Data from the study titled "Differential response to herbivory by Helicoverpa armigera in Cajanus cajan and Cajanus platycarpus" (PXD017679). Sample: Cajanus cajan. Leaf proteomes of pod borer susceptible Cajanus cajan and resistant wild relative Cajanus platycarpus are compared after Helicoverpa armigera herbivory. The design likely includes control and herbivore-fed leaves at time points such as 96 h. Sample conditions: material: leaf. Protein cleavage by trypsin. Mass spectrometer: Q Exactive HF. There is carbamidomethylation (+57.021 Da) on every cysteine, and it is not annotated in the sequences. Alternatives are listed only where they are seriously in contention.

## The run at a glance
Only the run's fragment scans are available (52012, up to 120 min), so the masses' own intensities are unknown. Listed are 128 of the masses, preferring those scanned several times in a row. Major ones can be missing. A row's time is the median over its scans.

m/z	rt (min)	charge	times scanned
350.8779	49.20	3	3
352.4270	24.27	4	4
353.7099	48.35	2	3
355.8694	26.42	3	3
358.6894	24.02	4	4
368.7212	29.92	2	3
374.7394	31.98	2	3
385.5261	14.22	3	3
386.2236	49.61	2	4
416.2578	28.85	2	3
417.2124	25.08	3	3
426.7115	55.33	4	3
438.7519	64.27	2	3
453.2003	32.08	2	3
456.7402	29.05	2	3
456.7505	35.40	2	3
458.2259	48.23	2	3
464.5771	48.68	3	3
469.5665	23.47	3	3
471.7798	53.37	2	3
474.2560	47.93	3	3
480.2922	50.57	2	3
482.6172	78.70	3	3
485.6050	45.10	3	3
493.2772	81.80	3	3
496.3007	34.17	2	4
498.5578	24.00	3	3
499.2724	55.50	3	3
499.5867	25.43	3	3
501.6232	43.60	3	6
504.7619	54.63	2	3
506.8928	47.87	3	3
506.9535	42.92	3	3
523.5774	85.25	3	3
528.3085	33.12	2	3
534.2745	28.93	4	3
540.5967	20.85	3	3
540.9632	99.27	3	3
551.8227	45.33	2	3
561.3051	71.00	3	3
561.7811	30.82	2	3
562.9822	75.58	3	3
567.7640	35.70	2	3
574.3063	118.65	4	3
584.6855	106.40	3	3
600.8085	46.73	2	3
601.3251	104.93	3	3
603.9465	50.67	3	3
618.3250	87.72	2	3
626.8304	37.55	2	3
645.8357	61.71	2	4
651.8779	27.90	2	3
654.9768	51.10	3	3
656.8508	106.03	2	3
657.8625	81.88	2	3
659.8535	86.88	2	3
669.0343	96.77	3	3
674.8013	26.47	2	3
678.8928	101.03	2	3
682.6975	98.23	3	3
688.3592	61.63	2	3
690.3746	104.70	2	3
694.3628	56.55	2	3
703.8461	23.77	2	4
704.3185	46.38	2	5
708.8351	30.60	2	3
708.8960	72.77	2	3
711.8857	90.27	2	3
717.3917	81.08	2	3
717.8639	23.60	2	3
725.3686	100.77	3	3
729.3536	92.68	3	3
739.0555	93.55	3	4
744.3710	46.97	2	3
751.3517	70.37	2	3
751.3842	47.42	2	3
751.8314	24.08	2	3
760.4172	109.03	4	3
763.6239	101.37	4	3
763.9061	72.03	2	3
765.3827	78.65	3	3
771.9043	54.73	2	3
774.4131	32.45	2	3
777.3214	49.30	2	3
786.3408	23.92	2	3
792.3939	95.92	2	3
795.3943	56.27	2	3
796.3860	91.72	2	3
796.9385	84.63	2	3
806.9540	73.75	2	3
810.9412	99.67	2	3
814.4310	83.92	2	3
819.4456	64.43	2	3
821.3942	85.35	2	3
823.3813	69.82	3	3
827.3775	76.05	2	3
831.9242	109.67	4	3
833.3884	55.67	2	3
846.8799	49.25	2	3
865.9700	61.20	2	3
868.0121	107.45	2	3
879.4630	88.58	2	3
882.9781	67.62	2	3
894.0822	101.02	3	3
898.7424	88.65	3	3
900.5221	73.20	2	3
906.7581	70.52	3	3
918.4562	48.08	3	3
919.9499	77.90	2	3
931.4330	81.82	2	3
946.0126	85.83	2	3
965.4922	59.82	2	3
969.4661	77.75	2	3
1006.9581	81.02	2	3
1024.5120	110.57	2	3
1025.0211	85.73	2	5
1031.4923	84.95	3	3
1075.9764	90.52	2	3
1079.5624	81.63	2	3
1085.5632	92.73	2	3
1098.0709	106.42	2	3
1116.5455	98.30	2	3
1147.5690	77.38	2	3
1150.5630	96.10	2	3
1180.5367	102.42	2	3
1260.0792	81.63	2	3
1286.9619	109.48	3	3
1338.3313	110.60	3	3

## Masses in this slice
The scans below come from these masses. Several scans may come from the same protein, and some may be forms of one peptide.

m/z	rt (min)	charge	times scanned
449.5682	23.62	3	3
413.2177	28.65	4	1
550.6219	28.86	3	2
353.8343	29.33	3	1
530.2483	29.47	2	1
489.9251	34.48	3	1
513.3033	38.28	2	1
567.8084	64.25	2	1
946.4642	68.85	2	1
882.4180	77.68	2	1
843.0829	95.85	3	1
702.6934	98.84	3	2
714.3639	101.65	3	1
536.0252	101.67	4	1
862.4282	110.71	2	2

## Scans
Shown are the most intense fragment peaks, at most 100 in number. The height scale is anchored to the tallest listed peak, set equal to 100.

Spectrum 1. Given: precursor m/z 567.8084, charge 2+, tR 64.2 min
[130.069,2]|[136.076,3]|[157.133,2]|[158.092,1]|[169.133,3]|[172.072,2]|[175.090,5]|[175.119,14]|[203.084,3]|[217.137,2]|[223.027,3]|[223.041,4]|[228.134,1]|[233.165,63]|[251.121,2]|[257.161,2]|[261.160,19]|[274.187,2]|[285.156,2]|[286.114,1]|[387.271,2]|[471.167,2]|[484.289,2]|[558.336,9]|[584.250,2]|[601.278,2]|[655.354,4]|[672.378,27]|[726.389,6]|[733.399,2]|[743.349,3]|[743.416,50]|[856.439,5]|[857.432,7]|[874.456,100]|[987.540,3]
Rank 1: FIMANGNLVR, probability 99%
Assignments: 158.092 -> y1-NH3, 172.072 -> NG internal, 175.090 -> MA-CO internal, 175.119 -> y1, 203.084 -> MA internal, 228.134 -> NL internal, 233.165 -> a2, 257.161 -> y2-NH3, 261.160 -> b2, 274.187 -> y2, 285.156 -> GNL internal, 286.114 -> NGN internal, 387.271 -> y3, 484.289 -> y4-NH3, 558.336 -> y5, 655.354 -> y6-NH3, 672.378 -> y6, 726.389 -> y7-NH3, 743.416 -> y7, 857.432 -> y8-NH3, 874.456 -> y8, 987.540 -> y9

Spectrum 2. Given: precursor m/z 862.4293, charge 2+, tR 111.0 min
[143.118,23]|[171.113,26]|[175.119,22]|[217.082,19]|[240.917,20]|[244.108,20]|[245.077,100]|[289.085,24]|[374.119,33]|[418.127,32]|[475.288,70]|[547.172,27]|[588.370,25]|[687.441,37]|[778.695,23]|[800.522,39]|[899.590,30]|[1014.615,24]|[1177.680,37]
Rank 1: [Acetyl]-MDEEYDVIVLGTGLK, probability 99%
Assignments: 143.118 -> LG-CO internal, 171.113 -> LG internal, 217.082 -> DE-CO internal, 245.077 -> DE internal, 289.085 -> b2, 374.119 -> DEE internal, 418.127 -> b3, 475.288 -> y5, 547.172 -> b4, 588.370 -> y6, 687.441 -> y7, 800.522 -> y8, 899.590 -> y9, 1014.615 -> y10, 1177.680 -> y11

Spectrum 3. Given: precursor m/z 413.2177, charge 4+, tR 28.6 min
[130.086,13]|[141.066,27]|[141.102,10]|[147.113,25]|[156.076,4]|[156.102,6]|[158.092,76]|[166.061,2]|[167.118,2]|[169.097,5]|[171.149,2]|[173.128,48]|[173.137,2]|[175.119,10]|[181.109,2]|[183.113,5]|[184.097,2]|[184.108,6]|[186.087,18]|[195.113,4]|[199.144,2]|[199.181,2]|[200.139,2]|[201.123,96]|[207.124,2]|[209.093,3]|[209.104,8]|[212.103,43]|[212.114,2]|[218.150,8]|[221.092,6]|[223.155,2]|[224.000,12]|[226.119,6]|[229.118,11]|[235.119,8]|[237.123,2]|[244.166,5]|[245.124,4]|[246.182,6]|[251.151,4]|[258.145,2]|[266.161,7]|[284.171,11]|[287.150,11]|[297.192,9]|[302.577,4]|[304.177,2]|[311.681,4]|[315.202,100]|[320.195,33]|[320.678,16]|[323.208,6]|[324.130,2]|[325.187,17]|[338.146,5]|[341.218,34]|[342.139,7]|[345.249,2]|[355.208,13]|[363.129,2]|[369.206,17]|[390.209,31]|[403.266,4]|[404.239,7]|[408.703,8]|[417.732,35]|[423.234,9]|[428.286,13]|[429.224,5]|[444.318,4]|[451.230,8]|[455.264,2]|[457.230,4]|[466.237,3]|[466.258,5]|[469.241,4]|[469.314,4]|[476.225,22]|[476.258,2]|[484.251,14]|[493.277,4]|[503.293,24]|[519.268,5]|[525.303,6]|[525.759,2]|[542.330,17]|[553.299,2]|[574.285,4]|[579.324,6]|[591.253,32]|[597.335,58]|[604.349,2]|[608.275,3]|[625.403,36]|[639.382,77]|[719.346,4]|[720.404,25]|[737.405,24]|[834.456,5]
Rank 1: FRGDDKPPPHLGASR, probability 99%
Assignments: 158.092 -> y1-NH3, 175.119 -> y1, 245.124 -> y2-NH3, 287.150 -> b2-NH3, 304.177 -> b2, 320.678 -> y6++, 323.208 -> KPP internal, 369.206 -> y7++, 390.209 -> y4, 408.703 -> b7++, 417.732 -> y8++, 429.224 -> PPPH internal, 457.230 -> b8++, 466.258 -> y9++, 476.225 -> b4, 476.258 -> PHLGA internal, 503.293 -> y5, 574.285 -> b10++, 591.253 -> b5, 719.346 -> b6, 737.405 -> y7, 834.456 -> y8

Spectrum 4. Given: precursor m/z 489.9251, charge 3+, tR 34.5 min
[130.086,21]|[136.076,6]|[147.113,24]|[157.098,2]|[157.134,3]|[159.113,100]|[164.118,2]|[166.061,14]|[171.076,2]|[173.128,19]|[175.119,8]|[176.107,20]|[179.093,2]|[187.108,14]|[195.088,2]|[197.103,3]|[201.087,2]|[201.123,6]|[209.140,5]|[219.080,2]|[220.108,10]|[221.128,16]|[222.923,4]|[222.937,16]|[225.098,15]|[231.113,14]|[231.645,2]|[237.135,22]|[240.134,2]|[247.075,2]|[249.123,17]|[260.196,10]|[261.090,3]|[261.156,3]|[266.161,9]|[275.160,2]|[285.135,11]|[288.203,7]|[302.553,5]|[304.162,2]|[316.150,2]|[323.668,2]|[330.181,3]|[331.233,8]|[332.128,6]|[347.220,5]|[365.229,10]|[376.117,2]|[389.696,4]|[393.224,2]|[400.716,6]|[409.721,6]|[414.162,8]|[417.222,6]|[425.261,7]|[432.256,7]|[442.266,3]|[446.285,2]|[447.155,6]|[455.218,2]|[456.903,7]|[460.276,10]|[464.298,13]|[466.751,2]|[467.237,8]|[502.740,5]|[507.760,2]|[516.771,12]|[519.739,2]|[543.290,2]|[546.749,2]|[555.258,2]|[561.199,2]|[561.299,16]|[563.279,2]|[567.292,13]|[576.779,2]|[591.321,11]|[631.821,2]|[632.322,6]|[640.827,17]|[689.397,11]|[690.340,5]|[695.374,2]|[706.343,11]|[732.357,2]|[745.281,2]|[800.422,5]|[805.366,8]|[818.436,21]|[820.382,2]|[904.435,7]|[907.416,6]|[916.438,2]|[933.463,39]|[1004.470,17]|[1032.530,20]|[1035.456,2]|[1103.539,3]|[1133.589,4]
Rank 1: VHKVPSNDMEALK, probability 99%
Assignments: 130.086 -> y1-NH3, 147.113 -> y1, 209.140 -> a2, 237.135 -> b2, 260.196 -> y2, 331.233 -> y3, 332.128 -> MEA internal, 347.220 -> b3-H2O, 365.229 -> b3, 376.117 -> DME internal, 414.162 -> PSND internal, 442.266 -> y4-H2O, 446.285 -> b4-H2O, 447.155 -> DMEA internal, 456.903 -> y12+++, 460.276 -> y4, 464.298 -> b4, 502.740 -> y9++, 591.321 -> y5, 706.343 -> y6, 820.382 -> y7, 907.416 -> y8, 1004.470 -> y9, 1103.539 -> y10

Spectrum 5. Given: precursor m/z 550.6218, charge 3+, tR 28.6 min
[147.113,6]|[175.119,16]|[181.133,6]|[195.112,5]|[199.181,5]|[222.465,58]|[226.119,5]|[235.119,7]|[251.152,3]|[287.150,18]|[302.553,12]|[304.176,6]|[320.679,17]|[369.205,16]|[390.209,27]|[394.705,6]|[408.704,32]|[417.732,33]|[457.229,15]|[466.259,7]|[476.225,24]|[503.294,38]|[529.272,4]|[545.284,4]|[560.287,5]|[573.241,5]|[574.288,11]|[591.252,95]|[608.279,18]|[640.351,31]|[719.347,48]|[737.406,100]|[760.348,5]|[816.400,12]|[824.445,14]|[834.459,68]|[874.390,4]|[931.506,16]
The same neutral mass as scan 3, in a different charge state and at about the same time. The peaks in common include scan 3's y4, y5, y6++, y7, y7++, y8, y8++ and y9++.
Rank 1: FRGDDKPPPHLGASR, probability 99%
Assignments: 175.119 -> y1, 195.112 -> PP internal, 235.119 -> PH internal, 251.152 -> HL internal, 287.150 -> b2-NH3, 304.176 -> b2, 320.679 -> y6++, 369.205 -> y7++, 390.209 -> y4, 408.704 -> b7++, 417.732 -> y8++, 457.229 -> b8++, 466.259 -> y9++, 476.225 -> b4, 503.294 -> y5, 573.241 -> b5-H2O, 574.288 -> b10++, 591.252 -> b5, 640.351 -> y6, 719.347 -> b6, 737.406 -> y7, 816.400 -> b7, 834.459 -> y8, 931.506 -> y9

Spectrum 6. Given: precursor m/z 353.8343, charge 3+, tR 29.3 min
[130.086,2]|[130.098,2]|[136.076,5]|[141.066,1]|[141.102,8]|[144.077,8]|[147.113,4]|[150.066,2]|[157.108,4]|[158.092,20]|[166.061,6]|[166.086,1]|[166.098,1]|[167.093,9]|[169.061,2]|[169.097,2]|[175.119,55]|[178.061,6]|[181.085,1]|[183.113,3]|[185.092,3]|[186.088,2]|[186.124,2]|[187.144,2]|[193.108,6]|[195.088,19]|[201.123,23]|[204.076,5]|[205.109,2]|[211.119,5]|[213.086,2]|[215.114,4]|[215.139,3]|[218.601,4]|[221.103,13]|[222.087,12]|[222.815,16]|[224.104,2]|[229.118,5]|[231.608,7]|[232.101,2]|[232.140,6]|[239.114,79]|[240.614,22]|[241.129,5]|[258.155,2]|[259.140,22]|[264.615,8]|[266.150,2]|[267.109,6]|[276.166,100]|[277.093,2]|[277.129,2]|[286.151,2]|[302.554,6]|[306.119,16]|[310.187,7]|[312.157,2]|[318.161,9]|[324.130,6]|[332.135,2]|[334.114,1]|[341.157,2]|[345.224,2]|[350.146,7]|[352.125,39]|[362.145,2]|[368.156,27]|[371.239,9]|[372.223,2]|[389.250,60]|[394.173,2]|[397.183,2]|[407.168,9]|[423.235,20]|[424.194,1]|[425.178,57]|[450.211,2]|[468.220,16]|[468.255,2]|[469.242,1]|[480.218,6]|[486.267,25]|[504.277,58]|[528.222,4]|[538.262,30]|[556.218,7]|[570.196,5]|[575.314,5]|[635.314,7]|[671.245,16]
Rank 1: THEGMDLTR, probability 99%
Assignments: 157.108 -> y1-H2O, 158.092 -> y1-NH3, 175.119 -> y1, 186.124 -> y3-H2O++, 187.144 -> LT-CO internal, 201.123 -> DL-CO internal, 211.119 -> a2, 215.139 -> LT internal, 221.103 -> b2-H2O, 229.118 -> DL internal, 239.114 -> b2, 258.155 -> y2-H2O, 259.140 -> y2-NH3, 267.109 -> HE internal, 276.166 -> y2, 306.119 -> HEG-H2O internal, 318.161 -> y5++, 324.130 -> HEG internal, 350.146 -> b3-H2O, 368.156 -> b3, 371.239 -> y3-H2O, 372.223 -> y3-NH3, 389.250 -> y3, 397.183 -> a4, 407.168 -> b4-H2O, 425.178 -> b4, 486.267 -> y4-H2O, 504.277 -> y4, 528.222 -> a5, 556.218 -> b5, 635.314 -> y5, 671.245 -> b6

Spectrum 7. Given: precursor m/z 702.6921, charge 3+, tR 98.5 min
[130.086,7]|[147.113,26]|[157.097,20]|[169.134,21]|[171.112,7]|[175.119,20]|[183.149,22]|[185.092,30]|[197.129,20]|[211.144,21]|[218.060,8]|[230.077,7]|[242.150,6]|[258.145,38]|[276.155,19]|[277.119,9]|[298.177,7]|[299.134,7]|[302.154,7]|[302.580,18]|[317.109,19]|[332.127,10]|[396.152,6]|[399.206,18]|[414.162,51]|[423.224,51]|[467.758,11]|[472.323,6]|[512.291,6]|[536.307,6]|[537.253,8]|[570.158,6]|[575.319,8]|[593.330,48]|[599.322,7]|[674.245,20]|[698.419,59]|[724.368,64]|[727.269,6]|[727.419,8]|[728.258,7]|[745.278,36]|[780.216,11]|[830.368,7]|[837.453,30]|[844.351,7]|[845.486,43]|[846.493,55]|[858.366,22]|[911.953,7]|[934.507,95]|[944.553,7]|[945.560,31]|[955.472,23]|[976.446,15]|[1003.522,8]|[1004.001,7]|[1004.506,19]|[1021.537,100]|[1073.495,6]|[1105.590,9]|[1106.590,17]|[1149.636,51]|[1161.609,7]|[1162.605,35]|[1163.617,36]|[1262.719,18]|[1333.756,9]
Rank 1: VPSNDMEALKSPLMGIFEK, probability 99%
Assignments: 130.086 -> y1-NH3, 147.113 -> y1, 157.097 -> PS-CO internal, 169.134 -> a2, 171.112 -> GI internal, 183.149 -> PL-CO internal, 185.092 -> PS internal, 197.129 -> b2, 211.144 -> PL internal, 230.077 -> ND internal, 258.145 -> y2-H2O, 276.155 -> y2, 277.119 -> FE internal, 298.177 -> SPL internal, 299.134 -> PSN internal, 302.154 -> LMG internal, 317.109 -> SND internal, 332.127 -> MEA internal, 399.206 -> PLMG internal, 414.162 -> PSND internal, 423.224 -> y3, 467.758 -> y8++, 512.291 -> PLMGI internal, 536.307 -> y4, 575.319 -> y10++, 593.330 -> y5, 674.245 -> PSNDME internal, 724.368 -> y6, 837.453 -> y7, 844.351 -> b8, 911.953 -> y16++, 934.507 -> y8, 955.472 -> y17++, 1003.522 -> y9-H2O, 1004.001 -> y18++, 1004.506 -> y9-NH3, 1021.537 -> y9, 1149.636 -> y10, 1262.719 -> y11, 1333.756 -> y12

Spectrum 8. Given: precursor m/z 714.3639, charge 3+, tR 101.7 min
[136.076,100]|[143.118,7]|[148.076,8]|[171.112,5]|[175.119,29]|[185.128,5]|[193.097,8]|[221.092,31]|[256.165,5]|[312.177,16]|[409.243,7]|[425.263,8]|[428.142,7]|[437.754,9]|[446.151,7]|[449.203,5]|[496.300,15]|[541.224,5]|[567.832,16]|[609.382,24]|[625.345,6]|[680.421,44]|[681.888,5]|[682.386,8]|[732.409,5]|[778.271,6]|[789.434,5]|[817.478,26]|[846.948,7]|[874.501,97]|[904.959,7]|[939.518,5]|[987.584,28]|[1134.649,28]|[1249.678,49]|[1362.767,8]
Rank 1: YGLDDNTIDFIGHALALHR, probability 99%
Assignments: 136.076 -> imm Y, 143.118 -> GL-CO internal, 171.112 -> GL internal, 175.119 -> y1, 185.128 -> AL internal, 193.097 -> a2, 221.092 -> b2, 256.165 -> ALA internal, 312.177 -> y2, 409.243 -> y7++, 425.263 -> y3, 437.754 -> y8++, 446.151 -> DDNT internal, 449.203 -> b4, 496.300 -> y4, 567.832 -> y10++, 609.382 -> y5, 625.345 -> y11++, 680.421 -> y6, 681.888 -> y12++, 682.386 -> y12++ iso1, 732.409 -> y13++, 789.434 -> y14++, 817.478 -> y7, 846.948 -> y15++, 874.501 -> y8, 987.584 -> y9, 1134.649 -> y10, 1249.678 -> y11, 1362.767 -> y12

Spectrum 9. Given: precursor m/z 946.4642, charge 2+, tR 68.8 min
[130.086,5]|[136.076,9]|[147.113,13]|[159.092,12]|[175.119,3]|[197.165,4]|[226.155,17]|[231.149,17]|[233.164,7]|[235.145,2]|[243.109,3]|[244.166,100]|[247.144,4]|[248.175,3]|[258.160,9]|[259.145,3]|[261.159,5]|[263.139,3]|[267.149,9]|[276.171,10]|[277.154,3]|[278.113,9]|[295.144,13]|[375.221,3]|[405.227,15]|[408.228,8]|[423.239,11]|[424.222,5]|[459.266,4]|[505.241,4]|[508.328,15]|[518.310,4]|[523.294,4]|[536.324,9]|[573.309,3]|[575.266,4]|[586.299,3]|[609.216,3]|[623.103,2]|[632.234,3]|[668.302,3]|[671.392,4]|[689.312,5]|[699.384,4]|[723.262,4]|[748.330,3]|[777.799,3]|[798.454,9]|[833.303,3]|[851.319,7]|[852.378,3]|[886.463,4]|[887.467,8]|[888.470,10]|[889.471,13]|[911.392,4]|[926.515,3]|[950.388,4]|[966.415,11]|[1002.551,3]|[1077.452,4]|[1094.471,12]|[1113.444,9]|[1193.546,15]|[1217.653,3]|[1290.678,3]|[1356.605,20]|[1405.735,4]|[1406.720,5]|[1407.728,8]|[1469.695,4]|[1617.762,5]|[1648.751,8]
Rank 1: KFFIYVQNYNESDPK, probability 99%
Assignments: 130.086 -> y1-NH3, 136.076 -> imm Y, 147.113 -> y1, 226.155 -> y2-H2O, 233.164 -> FI-CO internal, 235.145 -> YV-CO internal, 243.109 -> QN internal, 244.166 -> y2, 248.175 -> a2, 258.160 -> b2-H2O, 259.145 -> b2-NH3, 261.159 -> FI internal, 263.139 -> YV internal, 267.149 -> FF-CO internal, 276.171 -> b2, 277.154 -> IY internal, 278.113 -> NY internal, 295.144 -> FF internal, 405.227 -> b3-H2O, 408.228 -> FFI internal, 423.239 -> b3, 424.222 -> FIY internal, 505.241 -> YVQN internal, 508.328 -> a4, 518.310 -> b4-H2O, 523.294 -> FIYV internal, 536.324 -> b4, 575.266 -> y5, 671.392 -> a5, 689.312 -> y6, 699.384 -> b5, 798.454 -> b6, 852.378 -> y7, 926.515 -> b7, 966.415 -> y8, 1077.452 -> y9-NH3, 1094.471 -> y9, 1193.546 -> y10, 1356.605 -> y11, 1469.695 -> y12, 1648.751 -> b13

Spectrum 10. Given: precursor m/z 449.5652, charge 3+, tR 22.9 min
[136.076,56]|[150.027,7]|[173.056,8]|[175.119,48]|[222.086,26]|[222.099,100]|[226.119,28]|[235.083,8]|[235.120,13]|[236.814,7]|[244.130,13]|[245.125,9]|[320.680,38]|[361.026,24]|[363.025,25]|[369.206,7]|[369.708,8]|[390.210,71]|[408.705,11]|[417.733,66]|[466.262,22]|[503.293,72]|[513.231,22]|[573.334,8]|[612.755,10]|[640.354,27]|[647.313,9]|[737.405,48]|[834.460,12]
Relative to scan 3, the neutral mass is about 303.17 Da lighter. Recurring here: scan 3's y4, y5, y6++, y7, y7++, y8, y8++ and y9++. Moved by the same mass: scan 3's b4 to 173.056 (b2 here).
Rank 1: GDDKPPPHLGASR, probability 99%
Assignments: 173.056 -> b2, 175.119 -> y1, 235.120 -> PH internal, 244.130 -> DK internal, 245.125 -> y2-NH3, 320.680 -> y6++, 369.206 -> y7++, 390.210 -> y4, 417.733 -> y8++, 466.262 -> y9++, 503.293 -> y5, 513.231 -> b5, 640.354 -> y6, 737.405 -> y7, 834.460 -> y8

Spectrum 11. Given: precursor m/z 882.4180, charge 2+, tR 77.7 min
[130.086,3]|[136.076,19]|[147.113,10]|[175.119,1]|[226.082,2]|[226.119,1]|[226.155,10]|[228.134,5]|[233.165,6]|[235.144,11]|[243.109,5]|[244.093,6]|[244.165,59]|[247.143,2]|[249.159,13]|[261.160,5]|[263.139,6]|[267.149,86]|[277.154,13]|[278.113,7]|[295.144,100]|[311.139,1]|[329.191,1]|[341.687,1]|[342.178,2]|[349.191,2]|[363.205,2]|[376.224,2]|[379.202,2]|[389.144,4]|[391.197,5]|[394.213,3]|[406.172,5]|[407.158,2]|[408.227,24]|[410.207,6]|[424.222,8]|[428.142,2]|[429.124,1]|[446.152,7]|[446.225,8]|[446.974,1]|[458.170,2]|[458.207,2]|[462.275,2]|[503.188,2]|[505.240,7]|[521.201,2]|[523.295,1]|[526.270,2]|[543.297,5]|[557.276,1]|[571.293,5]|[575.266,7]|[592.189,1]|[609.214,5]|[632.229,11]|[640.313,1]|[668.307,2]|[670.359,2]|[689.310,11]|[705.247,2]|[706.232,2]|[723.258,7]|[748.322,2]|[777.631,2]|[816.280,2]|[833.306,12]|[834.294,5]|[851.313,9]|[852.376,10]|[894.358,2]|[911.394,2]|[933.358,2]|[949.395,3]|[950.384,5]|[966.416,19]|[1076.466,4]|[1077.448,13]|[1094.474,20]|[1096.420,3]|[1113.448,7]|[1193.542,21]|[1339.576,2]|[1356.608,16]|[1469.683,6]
Relative to scan 9, this peptide measures about 128.09 Da lighter. Recurring here: that scan's y5, y6, y7, y8, y9, y10, y11 and y12. Moved by the same mass: that scan's b3 to 295.144 (b2 here), b4 to 408.227 (b3 here), b5 to 571.293 (b4 here), b6 to 670.359 (b5 here).
Rank 1: FFIYVQNYNESDPK, probability 99%
Assignments: 130.086 -> y1-NH3, 136.076 -> imm Y, 147.113 -> y1, 226.082 -> NE-H2O internal, 226.155 -> y2-H2O, 228.134 -> VQ internal, 233.165 -> FI-CO internal, 235.144 -> YV-CO internal, 243.109 -> QN internal, 244.093 -> NE internal, 244.165 -> y2, 249.159 -> IY-CO internal, 261.160 -> FI internal, 263.139 -> YV internal, 267.149 -> a2, 277.154 -> IY internal, 278.113 -> NY internal, 295.144 -> b2, 342.178 -> VQN internal, 376.224 -> IYV internal, 389.144 -> YNE-H2O internal, 391.197 -> YVQ internal, 406.172 -> QNY internal, 407.158 -> YNE internal, 408.227 -> b3, 424.222 -> FIY internal, 446.152 -> NESD internal, 446.225 -> y4, 505.240 -> YVQN internal, 521.201 -> NYNE internal, 543.297 -> a4, 571.293 -> b4, 575.266 -> y5, 670.359 -> b5, 689.310 -> y6, 852.376 -> y7, 949.395 -> y8-NH3, 966.416 -> y8, 1076.466 -> y9-H2O, 1077.448 -> y9-NH3, 1094.474 -> y9, 1193.542 -> y10, 1339.576 -> y11-NH3, 1356.608 -> y11, 1469.683 -> y12

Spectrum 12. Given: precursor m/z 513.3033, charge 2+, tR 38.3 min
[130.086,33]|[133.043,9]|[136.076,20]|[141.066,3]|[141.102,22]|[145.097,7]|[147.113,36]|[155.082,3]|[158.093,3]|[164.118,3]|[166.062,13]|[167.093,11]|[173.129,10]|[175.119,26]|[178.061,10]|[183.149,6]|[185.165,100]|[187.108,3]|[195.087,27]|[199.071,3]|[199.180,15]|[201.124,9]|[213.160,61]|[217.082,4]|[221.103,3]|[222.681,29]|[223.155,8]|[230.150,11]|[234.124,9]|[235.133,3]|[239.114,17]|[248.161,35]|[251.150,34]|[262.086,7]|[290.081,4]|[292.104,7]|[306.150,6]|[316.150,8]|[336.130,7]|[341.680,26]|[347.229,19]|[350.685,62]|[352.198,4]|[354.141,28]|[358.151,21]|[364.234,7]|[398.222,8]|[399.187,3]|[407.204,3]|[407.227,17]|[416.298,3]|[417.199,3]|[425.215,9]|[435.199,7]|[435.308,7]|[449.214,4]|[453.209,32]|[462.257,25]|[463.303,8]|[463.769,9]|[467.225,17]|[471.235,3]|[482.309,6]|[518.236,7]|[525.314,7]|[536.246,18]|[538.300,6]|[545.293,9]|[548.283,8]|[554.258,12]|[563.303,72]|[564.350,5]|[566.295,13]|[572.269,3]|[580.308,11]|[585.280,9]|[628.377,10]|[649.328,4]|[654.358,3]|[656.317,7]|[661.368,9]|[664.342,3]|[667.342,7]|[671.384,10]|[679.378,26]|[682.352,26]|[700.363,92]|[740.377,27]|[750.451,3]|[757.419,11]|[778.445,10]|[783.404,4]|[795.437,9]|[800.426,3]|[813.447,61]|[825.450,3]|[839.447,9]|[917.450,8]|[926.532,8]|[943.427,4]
Rank 1: VLIHTDVTK, probability 99%
Assignments: 130.086 -> y1-NH3, 147.113 -> y1, 173.129 -> VT-CO internal, 185.165 -> a2, 199.071 -> TD-H2O internal, 201.124 -> VT internal, 213.160 -> b2, 217.082 -> TD internal, 221.103 -> HT-H2O internal, 223.155 -> IH-CO internal, 230.150 -> y2-H2O, 239.114 -> HT internal, 248.161 -> y2, 251.150 -> IH internal, 316.150 -> TDV internal, 336.130 -> HTD-H2O internal, 341.680 -> y6-H2O++, 347.229 -> y3, 350.685 -> y6++, 352.198 -> IHT internal, 354.141 -> HTD internal, 364.234 -> LIH internal, 398.222 -> y7-H2O++, 407.227 -> y7++, 417.199 -> TDVT internal, 435.308 -> a4, 453.209 -> HTDV internal, 462.257 -> y4, 463.303 -> b4, 463.769 -> y8++, 467.225 -> IHTD internal, 545.293 -> y5-H2O, 563.303 -> y5, 564.350 -> b5, 661.368 -> b6-H2O, 679.378 -> b6, 682.352 -> y6-H2O, 700.363 -> y6, 750.451 -> a7, 778.445 -> b7, 795.437 -> y7-H2O, 813.447 -> y7, 926.532 -> y8

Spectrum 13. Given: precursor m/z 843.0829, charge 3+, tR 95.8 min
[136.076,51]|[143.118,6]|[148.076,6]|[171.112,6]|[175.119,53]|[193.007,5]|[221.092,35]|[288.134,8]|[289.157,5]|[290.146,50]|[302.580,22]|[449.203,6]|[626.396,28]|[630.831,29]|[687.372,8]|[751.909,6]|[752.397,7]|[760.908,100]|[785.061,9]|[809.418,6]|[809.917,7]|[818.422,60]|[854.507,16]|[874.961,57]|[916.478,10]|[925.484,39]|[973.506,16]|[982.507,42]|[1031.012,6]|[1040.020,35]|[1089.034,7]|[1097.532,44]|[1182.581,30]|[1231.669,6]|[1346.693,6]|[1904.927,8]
Relative to scan 8, this peptide measures about 386.16 Da heavier. The peaks in common include scan 8's b2, b4 and y1. Moved by the same mass, divided by the ion's charge: that scan's y8++ to 630.831 (y11++ here), y10++ to 760.908 (y13++ here), y11++ to 818.422 (y14++ here), y12++ to 874.961 (y15++ here), y13++ to 925.484 (y16++ here).
Rank 1: YGLDDNTIDFIGHALALHRDDR, probability 99%
Assignments: 136.076 -> imm Y, 143.118 -> GL-CO internal, 171.112 -> GL internal, 175.119 -> y1, 221.092 -> b2, 290.146 -> y2, 449.203 -> b4, 630.831 -> y11++, 687.372 -> y12++, 752.397 -> y13-NH3++, 760.908 -> y13++, 809.418 -> y14-H2O++, 809.917 -> y14-H2O++ iso1, 818.422 -> y14++, 874.961 -> y15++, 916.478 -> y16-H2O++, 925.484 -> y16++, 973.506 -> y17-H2O++, 982.507 -> y17++, 1031.012 -> y18-H2O++, 1040.020 -> y18++, 1097.532 -> y19++, 1182.581 -> y21++

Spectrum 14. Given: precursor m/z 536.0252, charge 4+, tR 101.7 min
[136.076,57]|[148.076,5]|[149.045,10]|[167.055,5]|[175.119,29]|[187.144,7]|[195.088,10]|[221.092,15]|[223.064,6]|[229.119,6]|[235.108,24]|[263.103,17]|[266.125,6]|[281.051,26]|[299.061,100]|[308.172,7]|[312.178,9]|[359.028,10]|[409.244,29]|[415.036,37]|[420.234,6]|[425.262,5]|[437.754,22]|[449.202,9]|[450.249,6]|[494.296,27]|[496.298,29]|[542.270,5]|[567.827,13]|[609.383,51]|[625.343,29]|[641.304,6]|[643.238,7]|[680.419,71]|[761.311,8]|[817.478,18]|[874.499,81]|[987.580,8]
Same neutral mass as scan 8, at another charge and at about the same time. The peaks in common include that scan's y6, y7, y7++, y8, y8++, y9, y10++ and y11++.
Rank 1: YGLDDNTIDFIGHALALHR, probability 99%
Assignments: 136.076 -> imm Y, 175.119 -> y1, 195.088 -> GH internal, 221.092 -> b2, 229.119 -> LD internal, 235.108 -> DF-CO internal, 263.103 -> DF internal, 266.125 -> GHA internal, 308.172 -> IGH internal, 312.178 -> y2, 409.244 -> y7++, 425.262 -> y3, 437.754 -> y8++, 449.202 -> b4, 494.296 -> y9++, 496.298 -> y4, 567.827 -> y10++, 609.383 -> y5, 625.343 -> y11++, 680.419 -> y6, 761.311 -> b7-H2O, 817.478 -> y7, 874.499 -> y8, 987.580 -> y9

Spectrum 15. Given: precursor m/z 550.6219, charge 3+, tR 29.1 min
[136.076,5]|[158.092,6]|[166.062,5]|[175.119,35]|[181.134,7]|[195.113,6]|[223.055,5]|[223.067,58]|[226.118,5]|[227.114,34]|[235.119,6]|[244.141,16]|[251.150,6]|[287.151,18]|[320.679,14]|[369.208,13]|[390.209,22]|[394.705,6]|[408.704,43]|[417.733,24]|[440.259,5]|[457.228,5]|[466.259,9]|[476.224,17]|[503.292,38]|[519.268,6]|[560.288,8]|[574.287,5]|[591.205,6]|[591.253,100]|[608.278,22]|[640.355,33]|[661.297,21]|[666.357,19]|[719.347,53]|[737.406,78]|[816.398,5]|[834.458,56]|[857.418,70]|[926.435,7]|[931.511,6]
The same precursor as scan 5. Shared peaks include scan 5's y6, y6++, y7, y7++, y8, y8++, y9 and y9++.
Rank 1: FRGDDKPPPHLGASR, probability 99%
Assignments: 158.092 -> y1-NH3, 175.119 -> y1, 195.113 -> PP internal, 235.119 -> PH internal, 244.141 -> y2-H2O, 251.150 -> HL internal, 287.151 -> b2-NH3, 320.679 -> y6++, 369.208 -> y7++, 390.209 -> y4, 408.704 -> b7++, 417.733 -> y8++, 457.228 -> b8++, 466.259 -> y9++, 476.224 -> b4, 503.292 -> y5, 574.287 -> b10++, 591.253 -> b5, 640.355 -> y6, 719.347 -> b6, 737.406 -> y7, 816.398 -> b7, 834.458 -> y8, 931.511 -> y9
Likely co-fragmented peptide: SRPVPEMER, 2+, precursor 550.78. Ions: 440.259 -> b4, 661.297 -> y5, 666.357 -> b6, 857.418 -> y7, 926.435 -> b8

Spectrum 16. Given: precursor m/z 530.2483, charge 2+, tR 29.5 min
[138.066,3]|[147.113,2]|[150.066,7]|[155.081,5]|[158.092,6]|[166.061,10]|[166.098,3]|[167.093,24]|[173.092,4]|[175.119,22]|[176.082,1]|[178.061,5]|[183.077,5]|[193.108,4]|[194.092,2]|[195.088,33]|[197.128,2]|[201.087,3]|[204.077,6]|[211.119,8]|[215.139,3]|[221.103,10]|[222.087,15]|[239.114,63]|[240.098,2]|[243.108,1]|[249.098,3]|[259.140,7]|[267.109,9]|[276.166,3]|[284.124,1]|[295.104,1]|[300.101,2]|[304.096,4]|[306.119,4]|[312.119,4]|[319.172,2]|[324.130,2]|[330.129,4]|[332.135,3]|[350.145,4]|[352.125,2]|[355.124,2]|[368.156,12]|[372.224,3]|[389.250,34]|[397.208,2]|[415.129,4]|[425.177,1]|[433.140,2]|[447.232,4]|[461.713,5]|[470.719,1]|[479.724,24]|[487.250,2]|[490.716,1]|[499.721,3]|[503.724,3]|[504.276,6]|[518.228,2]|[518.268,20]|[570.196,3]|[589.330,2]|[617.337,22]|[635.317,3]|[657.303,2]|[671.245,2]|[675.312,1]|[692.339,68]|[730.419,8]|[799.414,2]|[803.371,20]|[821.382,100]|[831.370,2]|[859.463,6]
Same neutral mass as scan 6, at another charge and at about the same time. The peaks in common include scan 6's b3, b4, b6, y1, y2, y3, y4 and y5.
Rank 1: THEGMDLTR, probability 99%
Assignments: 158.092 -> y1-NH3, 175.119 -> y1, 197.128 -> LT-H2O internal, 211.119 -> a2, 215.139 -> LT internal, 221.103 -> b2-H2O, 239.114 -> b2, 249.098 -> HE-H2O internal, 259.140 -> y2-NH3, 267.109 -> HE internal, 276.166 -> y2, 304.096 -> GMD internal, 306.119 -> HEG-H2O internal, 324.130 -> HEG internal, 350.145 -> b3-H2O, 368.156 -> b3, 372.224 -> y3-NH3, 389.250 -> y3, 425.177 -> b4, 433.140 -> EGMD internal, 470.719 -> y8-H2O++, 479.724 -> y8++, 487.250 -> y4-NH3, 504.276 -> y4, 635.317 -> y5, 671.245 -> b6, 675.312 -> y6-NH3, 692.339 -> y6, 803.371 -> y7-H2O, 821.382 -> y7

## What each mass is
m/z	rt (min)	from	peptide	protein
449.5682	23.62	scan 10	GDDKPPPHLGASR	Guanosine nucleotide diphosphate dissociation inhibitor (A0A151UC16)
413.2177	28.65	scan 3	FRGDDKPPPHLGASR	Guanosine nucleotide diphosphate dissociation inhibitor (A0A151UC16)
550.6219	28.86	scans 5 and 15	FRGDDKPPPHLGASR	Guanosine nucleotide diphosphate dissociation inhibitor (A0A151UC16)
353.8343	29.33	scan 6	THEGMDLTR	Guanosine nucleotide diphosphate dissociation inhibitor (A0A151UC16)
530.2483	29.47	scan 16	THEGMDLTR	Guanosine nucleotide diphosphate dissociation inhibitor (A0A151UC16)
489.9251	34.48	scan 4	VHKVPSNDMEALK	Guanosine nucleotide diphosphate dissociation inhibitor (A0A151UC16)
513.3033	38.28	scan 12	VLIHTDVTK	Guanosine nucleotide diphosphate dissociation inhibitor (A0A151UC16)
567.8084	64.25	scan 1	FIMANGNLVR	Guanosine nucleotide diphosphate dissociation inhibitor (A0A151UC16)
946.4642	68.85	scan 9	KFFIYVQNYNESDPK	Guanosine nucleotide diphosphate dissociation inhibitor (A0A151UC16)
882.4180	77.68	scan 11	FFIYVQNYNESDPK	Guanosine nucleotide diphosphate dissociation inhibitor (A0A151UC16)
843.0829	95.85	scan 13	YGLDDNTIDFIGHALALHRDDR	Guanosine nucleotide diphosphate dissociation inhibitor (A0A151UC16)
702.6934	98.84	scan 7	VPSNDMEALKSPLMGIFEK	Guanosine nucleotide diphosphate dissociation inhibitor (A0A151UC16)
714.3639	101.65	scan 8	YGLDDNTIDFIGHALALHR	Guanosine nucleotide diphosphate dissociation inhibitor (A0A151UC16)
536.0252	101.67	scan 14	YGLDDNTIDFIGHALALHR	Guanosine nucleotide diphosphate dissociation inhibitor (A0A151UC16)
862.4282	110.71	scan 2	[Acetyl]-MDEEYDVIVLGTGLK	Guanosine nucleotide diphosphate dissociation inhibitor (A0A151UC16)

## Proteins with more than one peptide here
- Scans 1, 2, 3, 4, 5, 6, 7, 8, 9, 10, 11, 12, 13, 14, 15 and 16: 12 peptides of Guanosine nucleotide diphosphate dissociation inhibitor (KK1_021077, A0A151UC16). These scans cover residues 1-15, 55-69, 79-97, 115-136, 141-164 and 174-195 of its 444 residues.